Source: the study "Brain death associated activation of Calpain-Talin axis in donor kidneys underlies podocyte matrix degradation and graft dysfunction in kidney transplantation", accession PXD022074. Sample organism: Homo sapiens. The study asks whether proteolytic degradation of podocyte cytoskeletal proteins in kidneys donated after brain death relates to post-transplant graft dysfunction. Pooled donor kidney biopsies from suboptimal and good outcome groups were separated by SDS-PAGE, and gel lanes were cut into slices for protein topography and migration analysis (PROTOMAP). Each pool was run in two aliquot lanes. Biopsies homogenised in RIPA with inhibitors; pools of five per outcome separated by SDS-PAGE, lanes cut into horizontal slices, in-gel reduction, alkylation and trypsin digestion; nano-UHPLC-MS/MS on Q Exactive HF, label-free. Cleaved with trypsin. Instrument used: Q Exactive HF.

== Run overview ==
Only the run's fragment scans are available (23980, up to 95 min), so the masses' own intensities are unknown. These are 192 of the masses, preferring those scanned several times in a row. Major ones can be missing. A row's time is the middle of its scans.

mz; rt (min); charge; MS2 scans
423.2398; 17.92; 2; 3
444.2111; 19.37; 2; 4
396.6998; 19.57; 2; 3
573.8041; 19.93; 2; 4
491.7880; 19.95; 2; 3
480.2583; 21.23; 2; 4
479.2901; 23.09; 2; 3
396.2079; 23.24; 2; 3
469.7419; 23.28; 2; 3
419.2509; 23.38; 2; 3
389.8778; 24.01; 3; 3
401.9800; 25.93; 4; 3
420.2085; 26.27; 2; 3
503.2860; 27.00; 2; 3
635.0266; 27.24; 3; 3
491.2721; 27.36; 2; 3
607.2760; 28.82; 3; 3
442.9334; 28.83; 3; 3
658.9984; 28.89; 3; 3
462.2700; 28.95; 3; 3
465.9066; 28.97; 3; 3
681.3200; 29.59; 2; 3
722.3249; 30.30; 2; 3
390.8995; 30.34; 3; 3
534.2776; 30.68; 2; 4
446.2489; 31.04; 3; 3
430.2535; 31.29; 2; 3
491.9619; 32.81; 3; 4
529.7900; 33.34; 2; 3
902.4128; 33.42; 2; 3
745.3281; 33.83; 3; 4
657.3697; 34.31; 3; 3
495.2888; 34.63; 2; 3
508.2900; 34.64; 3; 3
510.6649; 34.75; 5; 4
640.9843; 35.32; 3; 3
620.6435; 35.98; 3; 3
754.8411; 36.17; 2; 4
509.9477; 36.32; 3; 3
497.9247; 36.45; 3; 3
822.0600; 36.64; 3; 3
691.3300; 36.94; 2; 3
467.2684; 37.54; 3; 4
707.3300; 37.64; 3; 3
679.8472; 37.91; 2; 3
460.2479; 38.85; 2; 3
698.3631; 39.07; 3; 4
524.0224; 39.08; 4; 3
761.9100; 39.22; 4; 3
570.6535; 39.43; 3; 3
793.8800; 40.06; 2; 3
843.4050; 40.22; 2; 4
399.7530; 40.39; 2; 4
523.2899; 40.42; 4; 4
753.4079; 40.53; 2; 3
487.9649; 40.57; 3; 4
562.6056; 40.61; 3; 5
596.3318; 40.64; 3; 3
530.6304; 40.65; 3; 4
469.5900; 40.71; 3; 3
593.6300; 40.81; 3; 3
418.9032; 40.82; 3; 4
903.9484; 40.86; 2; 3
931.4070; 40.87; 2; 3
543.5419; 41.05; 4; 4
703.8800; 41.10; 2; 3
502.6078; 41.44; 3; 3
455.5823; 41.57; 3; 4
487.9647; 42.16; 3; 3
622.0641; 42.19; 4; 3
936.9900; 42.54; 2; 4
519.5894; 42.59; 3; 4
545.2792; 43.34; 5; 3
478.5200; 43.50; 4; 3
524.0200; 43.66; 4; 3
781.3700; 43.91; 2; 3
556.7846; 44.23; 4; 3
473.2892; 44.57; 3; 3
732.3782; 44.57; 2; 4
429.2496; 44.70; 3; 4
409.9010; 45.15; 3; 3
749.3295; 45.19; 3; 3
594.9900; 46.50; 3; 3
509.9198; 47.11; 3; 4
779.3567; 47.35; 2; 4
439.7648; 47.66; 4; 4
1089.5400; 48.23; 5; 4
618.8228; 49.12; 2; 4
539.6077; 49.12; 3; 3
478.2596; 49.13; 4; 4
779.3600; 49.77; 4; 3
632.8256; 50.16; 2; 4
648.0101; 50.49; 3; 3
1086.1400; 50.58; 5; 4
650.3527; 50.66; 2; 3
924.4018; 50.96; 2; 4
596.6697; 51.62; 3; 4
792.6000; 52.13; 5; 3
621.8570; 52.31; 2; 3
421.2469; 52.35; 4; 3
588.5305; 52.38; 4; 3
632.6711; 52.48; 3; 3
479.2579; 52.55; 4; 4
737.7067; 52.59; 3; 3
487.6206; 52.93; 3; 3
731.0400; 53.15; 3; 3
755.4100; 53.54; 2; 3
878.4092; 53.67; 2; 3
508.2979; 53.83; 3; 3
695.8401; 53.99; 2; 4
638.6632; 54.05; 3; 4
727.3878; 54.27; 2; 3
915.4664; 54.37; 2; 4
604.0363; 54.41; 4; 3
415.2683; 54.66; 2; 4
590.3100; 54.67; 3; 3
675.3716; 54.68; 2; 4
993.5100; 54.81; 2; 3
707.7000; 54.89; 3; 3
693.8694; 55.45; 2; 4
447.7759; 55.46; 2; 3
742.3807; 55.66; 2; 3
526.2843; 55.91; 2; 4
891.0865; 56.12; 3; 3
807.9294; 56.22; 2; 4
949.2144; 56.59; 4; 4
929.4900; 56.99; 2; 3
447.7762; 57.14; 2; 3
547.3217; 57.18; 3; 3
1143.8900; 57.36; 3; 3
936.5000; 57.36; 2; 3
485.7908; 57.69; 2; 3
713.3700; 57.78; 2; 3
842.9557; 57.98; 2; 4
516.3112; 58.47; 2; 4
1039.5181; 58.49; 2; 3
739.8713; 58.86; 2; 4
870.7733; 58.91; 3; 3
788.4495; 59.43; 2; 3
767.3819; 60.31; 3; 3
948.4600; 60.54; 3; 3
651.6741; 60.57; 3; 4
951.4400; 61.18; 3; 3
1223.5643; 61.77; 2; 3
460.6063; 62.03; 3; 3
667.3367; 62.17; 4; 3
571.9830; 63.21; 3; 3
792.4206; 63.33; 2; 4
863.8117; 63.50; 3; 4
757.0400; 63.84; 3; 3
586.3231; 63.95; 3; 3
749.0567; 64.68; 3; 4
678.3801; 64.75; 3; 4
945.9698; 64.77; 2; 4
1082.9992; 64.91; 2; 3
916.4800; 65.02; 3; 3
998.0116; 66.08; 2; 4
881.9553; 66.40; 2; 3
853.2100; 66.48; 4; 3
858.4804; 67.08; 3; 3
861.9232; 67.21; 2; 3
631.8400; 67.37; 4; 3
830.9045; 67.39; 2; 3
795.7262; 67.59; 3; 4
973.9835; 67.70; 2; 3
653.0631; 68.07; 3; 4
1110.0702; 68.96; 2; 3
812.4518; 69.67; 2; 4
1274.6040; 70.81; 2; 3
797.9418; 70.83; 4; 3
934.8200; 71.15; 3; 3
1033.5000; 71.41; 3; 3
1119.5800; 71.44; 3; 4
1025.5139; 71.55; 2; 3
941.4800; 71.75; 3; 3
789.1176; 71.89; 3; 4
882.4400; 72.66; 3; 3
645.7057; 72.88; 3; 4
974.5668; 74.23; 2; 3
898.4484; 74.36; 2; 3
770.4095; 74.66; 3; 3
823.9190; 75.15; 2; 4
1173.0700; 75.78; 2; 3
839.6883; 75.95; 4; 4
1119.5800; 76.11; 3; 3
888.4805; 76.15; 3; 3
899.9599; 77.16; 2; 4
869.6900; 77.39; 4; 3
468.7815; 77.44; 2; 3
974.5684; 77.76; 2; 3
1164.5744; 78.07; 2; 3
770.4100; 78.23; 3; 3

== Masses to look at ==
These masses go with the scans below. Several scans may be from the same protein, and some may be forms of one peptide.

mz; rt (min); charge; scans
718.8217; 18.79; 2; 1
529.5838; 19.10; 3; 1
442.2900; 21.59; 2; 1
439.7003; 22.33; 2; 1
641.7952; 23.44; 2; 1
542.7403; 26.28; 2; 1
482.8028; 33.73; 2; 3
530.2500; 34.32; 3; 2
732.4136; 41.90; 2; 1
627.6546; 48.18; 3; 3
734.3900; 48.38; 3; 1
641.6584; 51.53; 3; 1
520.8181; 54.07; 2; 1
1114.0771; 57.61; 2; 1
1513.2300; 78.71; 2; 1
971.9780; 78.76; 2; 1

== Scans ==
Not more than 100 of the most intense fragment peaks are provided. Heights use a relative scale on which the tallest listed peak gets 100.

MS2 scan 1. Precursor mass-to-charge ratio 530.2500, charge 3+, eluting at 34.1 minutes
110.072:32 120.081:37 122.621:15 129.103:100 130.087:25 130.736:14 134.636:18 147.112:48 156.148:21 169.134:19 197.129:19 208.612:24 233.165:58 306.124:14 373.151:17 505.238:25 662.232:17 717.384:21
Peak assignments: nothing assigned
Best hit: not identified

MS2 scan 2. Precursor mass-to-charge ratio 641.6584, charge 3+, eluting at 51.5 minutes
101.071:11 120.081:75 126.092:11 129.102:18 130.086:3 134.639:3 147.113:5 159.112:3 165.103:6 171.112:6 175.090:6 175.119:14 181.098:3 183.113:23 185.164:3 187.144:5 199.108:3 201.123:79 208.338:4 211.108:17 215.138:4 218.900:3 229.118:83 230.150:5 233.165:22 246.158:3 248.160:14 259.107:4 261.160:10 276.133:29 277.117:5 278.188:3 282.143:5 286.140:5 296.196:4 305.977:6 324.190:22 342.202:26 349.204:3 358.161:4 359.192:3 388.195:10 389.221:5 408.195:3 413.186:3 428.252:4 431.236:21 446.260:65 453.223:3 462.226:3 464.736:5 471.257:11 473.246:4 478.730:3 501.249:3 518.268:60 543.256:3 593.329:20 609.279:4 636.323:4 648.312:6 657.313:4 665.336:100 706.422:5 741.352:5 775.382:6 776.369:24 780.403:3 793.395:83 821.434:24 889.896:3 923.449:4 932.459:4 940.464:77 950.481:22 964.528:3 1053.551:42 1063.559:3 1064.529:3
Peak assignments: 147.113 is y(1) +K | 248.160 is y(2) +T | 349.204 is y(3) +T | 446.260 is y(4) +P | 593.329 is y(5) +F | 821.434 is y(7) +DL | 950.481 is y(8) +E | 1063.559 is y(9) +L | 171.112 is b(1) +[Acetyl]-K | 286.140 is b(2) +D | 609.279 is b(10)^2+ | 129.102 is y(1)-H2O | 130.086 is y(1)-NH3 | 230.150 is y(2)-H2O | 428.252 is y(4)-H2O | 478.730 is b(8)-NH3^2+ | 543.256 is b(9)-NH3^2+ | 657.313 is b(11)-NH3^2+ | 358.161 is int. LED | 359.192 is int. EKT | 120.081 is imm(F)
Best hit: [Acetyl]-KDEKTDTLEDLFPTTK (fair) / K[Acetyl]DEKTDTLEDLFPTTK (speculative)
The doubt is over which residue is modified.
Source protein: X-ray repair cross-complementing protein 5 (XRCC5, P13010)

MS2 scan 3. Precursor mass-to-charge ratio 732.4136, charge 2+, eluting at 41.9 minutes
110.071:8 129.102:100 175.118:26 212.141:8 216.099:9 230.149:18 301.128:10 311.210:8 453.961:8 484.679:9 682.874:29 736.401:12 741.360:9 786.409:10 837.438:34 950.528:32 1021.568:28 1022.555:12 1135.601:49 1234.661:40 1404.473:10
Peak assignments: 175.118 is y(1) +R | 736.401 is y(6) | 837.438 is y(7) +T | 950.528 is y(8) +L | 1021.568 is y(9) +A | 1135.601 is y(10) +N | 1234.661 is y(11) +V | 230.149 is b(2) +TK | 212.141 is b(2)-H2O | 311.210 is b(3)-H2O
Best hit: TKVNALTYGEVLR (firm)
Source protein: Engulfment and cell motility protein 3 (ELMO3, Q96BJ8)

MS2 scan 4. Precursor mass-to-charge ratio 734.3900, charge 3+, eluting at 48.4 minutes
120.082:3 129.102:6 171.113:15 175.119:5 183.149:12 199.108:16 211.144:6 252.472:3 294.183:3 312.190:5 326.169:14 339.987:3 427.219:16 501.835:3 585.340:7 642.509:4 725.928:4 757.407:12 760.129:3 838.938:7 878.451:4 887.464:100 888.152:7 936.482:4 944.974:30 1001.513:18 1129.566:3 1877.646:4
Peak assignments: 175.119 is y(1) +R | 585.340 is y(9)^2+ | 757.407 is y(12)^2+ +SQE | 838.938 is y(13)^2+ +Y | 887.464 is y(14)^2+ +P | 944.974 is y(15)^2+ +D | 1001.513 is y(16)^2+ +L | 199.108 is b(2) +TP | 312.190 is b(3) +L | 427.219 is b(4) +D | 878.451 is y(14)-H2O^2+ | 294.183 is b(3)-H2O | 171.113 is a(2) | 183.149 is int. PL-CO | 211.144 is int. PL | 326.169 is int. PLD
Best hit: TPLDPYSQEQREQLQVLR selected as M+1 (good)
Source protein: Engulfment and cell motility protein 3 (ELMO3, Q96BJ8)

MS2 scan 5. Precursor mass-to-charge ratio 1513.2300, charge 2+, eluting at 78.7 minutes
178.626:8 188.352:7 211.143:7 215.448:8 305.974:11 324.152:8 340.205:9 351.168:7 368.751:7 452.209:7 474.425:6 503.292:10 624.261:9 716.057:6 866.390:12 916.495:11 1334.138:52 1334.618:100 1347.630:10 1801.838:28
Peak assignments: 503.292 is y(5) | 916.495 is y(8) +NWL | 1347.630 is y(12) | 1801.838 is y(16) | 211.143 is b(2) +LP | 340.205 is b(3)-H2O | 324.152 is int. PPE | 452.209 is int. PPEQ | 624.261 is int. PPEQGD
Best hit: LPFPPEQGDELPELDNMADNWLGSIAR selected as M+1 (tentative)
Source protein: Conserved oligomeric Golgi complex subunit 7 (COG7, P83436), if the peptide is right

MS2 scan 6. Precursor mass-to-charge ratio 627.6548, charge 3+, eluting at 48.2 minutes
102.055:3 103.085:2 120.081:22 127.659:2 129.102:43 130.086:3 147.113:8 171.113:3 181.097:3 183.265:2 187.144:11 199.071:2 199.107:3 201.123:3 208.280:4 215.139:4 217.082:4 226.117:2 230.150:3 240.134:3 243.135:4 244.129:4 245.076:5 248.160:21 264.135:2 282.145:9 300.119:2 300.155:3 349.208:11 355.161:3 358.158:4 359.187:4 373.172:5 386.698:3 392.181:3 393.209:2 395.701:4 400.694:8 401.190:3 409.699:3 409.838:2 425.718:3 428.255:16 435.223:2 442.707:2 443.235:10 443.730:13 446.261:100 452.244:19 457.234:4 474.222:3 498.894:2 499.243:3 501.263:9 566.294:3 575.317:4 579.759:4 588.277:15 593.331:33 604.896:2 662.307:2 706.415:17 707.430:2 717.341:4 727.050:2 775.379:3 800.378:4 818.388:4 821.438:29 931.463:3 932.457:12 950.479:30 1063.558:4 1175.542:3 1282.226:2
Peak assignments: 147.113 is y(1) +K | 248.160 is y(2) +T | 349.208 is y(3) +T | 446.261 is y(4) +P | 593.331 is y(5) +F | 706.415 is y(6) +L | 821.438 is y(7) +D | 950.479 is y(8) +E | 1063.558 is y(9) +L | 244.129 is b(2) +KD | 373.172 is b(3) +E | 501.263 is b(4) +K | 717.341 is b(6) +TD | 818.388 is b(7) +T | 409.699 is b(7)^2+ | 931.463 is b(8) +L | 1175.542 is b(10) +ED | 588.277 is b(10)^2+ | 129.102 is y(1)-H2O | 130.086 is y(1)-NH3 | 230.150 is y(2)-H2O | 428.255 is y(4)-H2O | 575.317 is y(5)-H2O | 226.117 is b(2)-H2O | 355.161 is b(3)-H2O | 800.378 is b(7)-H2O | 400.694 is b(7)-H2O^2+ | 401.190 is b(7)-NH3^2+ | 457.234 is b(8)-H2O^2+ | 579.759 is b(10)-NH3^2+ | 171.113 is int. PT-CO | 181.097 is int. PT-H2O | 187.144 is int. TL-CO | 199.071 is int. TD-H2O | 199.107 is int. PT | 215.139 is int. TL | 217.082 is int. TD | 243.135 is int. LE | 245.076 is int. DE | 282.145 is int. PTT-H2O | 300.155 is int. PTT | 358.158 is int. LED | 474.222 is int. DEKT | 102.055 is imm(E) | 120.081 is imm(F)
Best hit: KDEKTDTLEDLFPTTK (firm)
Source protein: X-ray repair cross-complementing protein 5 (XRCC5, P13010)

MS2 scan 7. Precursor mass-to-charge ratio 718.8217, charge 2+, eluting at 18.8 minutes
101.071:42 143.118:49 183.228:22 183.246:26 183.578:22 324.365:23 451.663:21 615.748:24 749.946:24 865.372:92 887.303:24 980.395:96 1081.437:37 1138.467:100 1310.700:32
Peak assignments: 865.372 is y(10) | 980.395 is y(11) +D | 1081.437 is y(12) +T | 1138.467 is y(13) +G | 143.118 is a(2) | 101.071 is imm(Q)
Best hit: AVQGTDGGGGSNSSSR (good)
Source protein: Oxysterol-binding protein-related protein 10 (OSBPL10, Q9BXB5)

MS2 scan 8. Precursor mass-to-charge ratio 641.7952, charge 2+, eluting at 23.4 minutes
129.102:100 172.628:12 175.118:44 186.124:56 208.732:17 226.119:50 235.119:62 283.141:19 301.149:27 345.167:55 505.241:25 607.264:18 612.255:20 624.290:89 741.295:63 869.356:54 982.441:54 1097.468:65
Peak assignments: 175.118 is y(1) +R | 612.255 is y(4) +NYC[Carbamidomethyl] | 741.295 is y(5) +E | 869.356 is y(6) +Q | 982.441 is y(7) +L | 1097.468 is y(8) +D | 186.124 is b(2) +GK | 301.149 is b(3) +D | 283.141 is b(3)-H2O
Best hit: GKDLQENYC[Carbamidomethyl]R (firm)
Source protein: Hepatocyte growth factor (HGF, P14210)

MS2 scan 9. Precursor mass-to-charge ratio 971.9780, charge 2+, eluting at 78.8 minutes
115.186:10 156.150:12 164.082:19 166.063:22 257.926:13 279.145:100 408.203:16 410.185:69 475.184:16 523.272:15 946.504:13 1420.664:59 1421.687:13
Peak assignments: 946.504 is y(8) | 1420.664 is y(12) | 166.063 is b(1) +[Formyl]-H | 279.145 is b(2) +L | 410.185 is b(3) +M | 523.272 is b(4) +L | 475.184 is int. PDFD
Best hit: [Formyl]-HLMLPDFDLLEDIESK (tentative)
Source protein: X-ray repair cross-complementing protein 5 (XRCC5, P13010), if the peptide is right

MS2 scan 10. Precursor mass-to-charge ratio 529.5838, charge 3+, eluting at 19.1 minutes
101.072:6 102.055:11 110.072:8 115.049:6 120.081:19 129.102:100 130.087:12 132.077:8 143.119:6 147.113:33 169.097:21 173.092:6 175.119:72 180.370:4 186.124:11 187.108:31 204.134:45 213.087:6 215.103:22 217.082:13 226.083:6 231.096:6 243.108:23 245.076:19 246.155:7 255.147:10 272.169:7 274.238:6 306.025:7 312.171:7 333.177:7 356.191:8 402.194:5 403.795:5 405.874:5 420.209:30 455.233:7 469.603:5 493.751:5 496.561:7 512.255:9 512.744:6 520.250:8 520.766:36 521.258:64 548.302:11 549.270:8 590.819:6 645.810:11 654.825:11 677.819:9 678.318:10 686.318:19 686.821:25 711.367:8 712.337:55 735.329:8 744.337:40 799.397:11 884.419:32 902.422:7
Peak assignments: 147.113 is y(1) +K | 204.134 is y(2) +G | 333.177 is y(3) +E | 420.209 is y(4) +S | 548.302 is y(5) +K | 711.367 is y(6) +Y | 356.191 is y(6)^2+ | 493.751 is y(8)^2+ +M[Oxidation]K | 686.821 is y(11)^2+ +EEQ | 744.337 is y(12)^2+ +D | 496.561 is y(12)^3+ | 215.103 is b(2) +VD | 129.102 is y(1)-H2O | 130.087 is y(1)-NH3 | 186.124 is y(2)-H2O | 402.194 is y(4)-H2O | 549.270 is y(9)-NH3^2+ | 654.825 is y(11)-CH4SO^2+ | 677.819 is y(11)-H2O^2+ | 712.337 is y(12)-CH4SO^2+ | 735.329 is y(12)-H2O^2+ | 187.108 is a(2) | 101.072 is imm(Q) | 102.055 is imm(E) | 678.318 is y(11)-H2O^2+ 13C
Best hit: VDEEQM[Oxidation]KYKSEGK (firm)
Source protein: X-ray repair cross-complementing protein 5 (XRCC5, P13010)

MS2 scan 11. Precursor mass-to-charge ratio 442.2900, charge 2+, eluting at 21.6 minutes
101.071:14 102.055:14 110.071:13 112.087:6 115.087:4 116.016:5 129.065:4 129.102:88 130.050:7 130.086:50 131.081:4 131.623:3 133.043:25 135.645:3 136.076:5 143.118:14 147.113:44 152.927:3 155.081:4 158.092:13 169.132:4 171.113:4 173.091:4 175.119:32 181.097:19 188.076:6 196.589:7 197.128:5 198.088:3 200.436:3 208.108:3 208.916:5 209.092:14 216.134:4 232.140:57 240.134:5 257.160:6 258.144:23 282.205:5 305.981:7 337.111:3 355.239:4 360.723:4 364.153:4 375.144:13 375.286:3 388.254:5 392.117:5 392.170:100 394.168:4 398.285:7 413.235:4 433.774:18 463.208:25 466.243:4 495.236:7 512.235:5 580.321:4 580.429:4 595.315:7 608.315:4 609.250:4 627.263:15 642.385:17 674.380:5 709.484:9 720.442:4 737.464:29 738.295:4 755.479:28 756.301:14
Peak assignments: 147.113 is y(1) +K | 642.385 is y(5) | 755.479 is y(6) +I | 398.285 is b(3) +KIR | 737.464 is b(6) +PLE | 129.102 is y(1)-H2O | 130.086 is y(1)-NH3 | 258.144 is y(2)-H2O | 720.442 is b(6)-NH3 | 360.723 is b(6)-NH3^2+ | 433.774 is prec-NH3^2+ | 102.055 is imm(E) | 112.087 is imm(R-NH3)
Best hit: KIRPLEK (good)
Source protein: Oxysterol-binding protein-related protein 10 (OSBPL10, Q9BXB5)

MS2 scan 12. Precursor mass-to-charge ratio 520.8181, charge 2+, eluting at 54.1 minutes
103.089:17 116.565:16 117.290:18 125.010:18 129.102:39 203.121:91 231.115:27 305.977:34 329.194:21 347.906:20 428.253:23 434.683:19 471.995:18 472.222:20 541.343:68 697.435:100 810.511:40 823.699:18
Peak assignments: 329.194 is y(3) +PGR | 428.253 is y(4) +V | 541.343 is y(5) +I | 697.435 is y(7) +GV | 810.511 is y(8) +L | 231.115 is b(2) +MV | 203.121 is a(2)
Best hit: MVLGVIVPGR (firm)
Source protein: Hepatocyte growth factor (HGF, P14210)

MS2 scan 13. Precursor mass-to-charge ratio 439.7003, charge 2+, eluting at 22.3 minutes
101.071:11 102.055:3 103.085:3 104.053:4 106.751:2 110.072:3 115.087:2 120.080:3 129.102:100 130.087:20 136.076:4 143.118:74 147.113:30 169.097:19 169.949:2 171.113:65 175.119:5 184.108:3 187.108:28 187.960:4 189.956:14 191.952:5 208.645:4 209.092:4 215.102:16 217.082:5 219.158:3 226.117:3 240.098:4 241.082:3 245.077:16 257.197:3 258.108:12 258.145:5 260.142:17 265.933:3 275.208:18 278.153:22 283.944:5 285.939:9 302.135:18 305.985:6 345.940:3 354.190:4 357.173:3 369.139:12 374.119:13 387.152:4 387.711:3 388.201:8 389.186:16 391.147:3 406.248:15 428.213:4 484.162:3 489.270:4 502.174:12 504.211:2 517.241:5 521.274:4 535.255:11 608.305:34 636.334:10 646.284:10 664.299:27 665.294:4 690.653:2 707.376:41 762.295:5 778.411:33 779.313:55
Peak assignments: 147.113 is y(1) +K | 278.153 is y(2) +M | 535.255 is y(4) +EQ | 664.299 is y(5) +E | 215.102 is b(2) +VD | 129.102 is y(1)-H2O | 130.087 is y(1)-NH3 | 260.142 is y(2)-H2O | 388.201 is y(3)-H2O | 389.186 is y(3)-NH3 | 517.241 is y(4)-H2O | 646.284 is y(5)-H2O | 762.295 is y(6)-NH3 | 187.108 is a(2) | 369.139 is int. EEQ-H2O | 374.119 is int. DEE | 387.152 is int. EEQ | 502.174 is int. DEEQ | 101.071 is imm(Q) | 102.055 is imm(E) | 104.053 is imm(M)
Best hit: VDEEQMK (firm)
Source protein: X-ray repair cross-complementing protein 5 (XRCC5, P13010)

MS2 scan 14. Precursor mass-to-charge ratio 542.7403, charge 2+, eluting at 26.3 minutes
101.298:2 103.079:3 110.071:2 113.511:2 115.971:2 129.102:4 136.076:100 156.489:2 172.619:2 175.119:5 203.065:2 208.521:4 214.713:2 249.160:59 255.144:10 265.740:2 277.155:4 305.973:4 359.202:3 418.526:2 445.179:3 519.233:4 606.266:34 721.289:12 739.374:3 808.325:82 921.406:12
Peak assignments: 175.119 is y(1) +R | 359.202 is y(3) +SP | 519.233 is y(4) +C[Carbamidomethyl] | 606.266 is y(5) +S | 721.289 is y(6) +D | 808.325 is y(7) +S | 921.406 is y(8) +L | 277.155 is b(2) +YL | 255.144 is y(2)-NH3 | 249.160 is a(2) | 203.065 is int. SD | 136.076 is imm(Y)
Best hit: YLSDSC[Carbamidomethyl]SPR (firm)
Source protein: Conserved oligomeric Golgi complex subunit 7 (COG7, P83436)

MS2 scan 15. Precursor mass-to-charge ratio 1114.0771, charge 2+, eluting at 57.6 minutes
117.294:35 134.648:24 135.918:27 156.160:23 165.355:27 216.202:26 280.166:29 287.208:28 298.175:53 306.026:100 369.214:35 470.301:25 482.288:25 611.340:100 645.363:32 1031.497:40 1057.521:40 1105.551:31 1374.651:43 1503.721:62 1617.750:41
Peak assignments: 645.363 is y(6) | 1031.497 is y(9) +QEE | 1374.651 is y(12) +TIE | 1503.721 is y(13) +E | 1057.521 is y(19)^2+ | 298.175 is b(3) +IPS | 482.288 is b(5) +LA | 611.340 is b(6) +E | 280.166 is b(3)-H2O | 1105.551 is prec-NH3^2+
Best hit: IPSLAELETIEQEEASSRPK (good)
Source protein: Sodium-dependent neutral amino acid transporter B(0)AT1 (SLC6A19, Q695T7)

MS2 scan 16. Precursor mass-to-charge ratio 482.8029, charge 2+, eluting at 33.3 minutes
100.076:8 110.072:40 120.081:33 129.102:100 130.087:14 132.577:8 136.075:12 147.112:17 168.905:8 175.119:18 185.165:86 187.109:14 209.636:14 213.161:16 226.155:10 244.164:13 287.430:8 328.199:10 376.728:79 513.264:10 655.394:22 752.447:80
Peak assignments: 147.112 is y(1) +K | 244.164 is y(2) +P | 655.394 is y(5) +PKW | 328.199 is y(5)^2+ | 752.447 is y(6) +P | 376.728 is y(6)^2+ | 213.161 is b(2) +VI | 129.102 is y(1)-H2O | 130.087 is y(1)-NH3 | 226.155 is y(2)-H2O | 185.165 is a(2)
Best hit: VIPPKWPK (good)
Source protein: Sodium-dependent neutral amino acid transporter B(0)AT1 (SLC6A19, Q695T7)

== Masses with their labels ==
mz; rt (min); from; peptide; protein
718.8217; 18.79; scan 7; AVQGTDGGGGSNSSSR; OSBPL10
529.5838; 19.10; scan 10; VDEEQM[Oxidation]KYKSEGK; XRCC5
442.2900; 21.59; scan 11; KIRPLEK; OSBPL10
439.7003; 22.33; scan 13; VDEEQMK; XRCC5
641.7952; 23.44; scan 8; GKDLQENYC[Carbamidomethyl]R; HGF
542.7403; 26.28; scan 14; YLSDSC[Carbamidomethyl]SPR; COG7
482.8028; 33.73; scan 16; VIPPKWPK; SLC6A19
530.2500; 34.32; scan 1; not assigned; -
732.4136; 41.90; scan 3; TKVNALTYGEVLR; ELMO3
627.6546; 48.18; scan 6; KDEKTDTLEDLFPTTK; XRCC5
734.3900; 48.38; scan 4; TPLDPYSQEQREQLQVLR selected as M+1; ELMO3
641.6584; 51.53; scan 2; [Acetyl]-KDEKTDTLEDLFPTTK (site uncertain); XRCC5
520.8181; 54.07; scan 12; MVLGVIVPGR; HGF
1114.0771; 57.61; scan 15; IPSLAELETIEQEEASSRPK; SLC6A19
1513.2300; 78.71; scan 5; LPFPPEQGDELPELDNMADNWLGSIAR selected as M+1 (uncertain); COG7, if the peptide is right
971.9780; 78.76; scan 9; [Formyl]-HLMLPDFDLLEDIESK (only a guess); XRCC5, if the peptide is right

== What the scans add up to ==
- Scans 2, 6, 10 and 13: 3 peptides of X-ray repair cross-complementing protein 5 (XRCC5, P13010). These scans cover residues 326-338 and 466-481 of its 732 residues. Scan 9 may belong here too.
- Scans 3 and 4: 2 peptides of Engulfment and cell motility protein 3 (ELMO3, Q96BJ8). These scans cover residues 299-316 and 491-503 of its 720 residues.
- Scans 7 and 11: 2 peptides of Oxysterol-binding protein-related protein 10 (OSBPL10, Q9BXB5). These scans cover residues 4-19 and 686-692 of its 764 residues.
- Scans 8 and 12: 2 peptides of Hepatocyte growth factor (HGF, P14210). These scans cover residues 169-178 and 686-695 of its 728 residues.
- Scans 15 and 16: 2 peptides of Sodium-dependent neutral amino acid transporter B(0)AT1 (SLC6A19, Q695T7). These scans cover residues 15-34 and 448-455 of its 634 residues.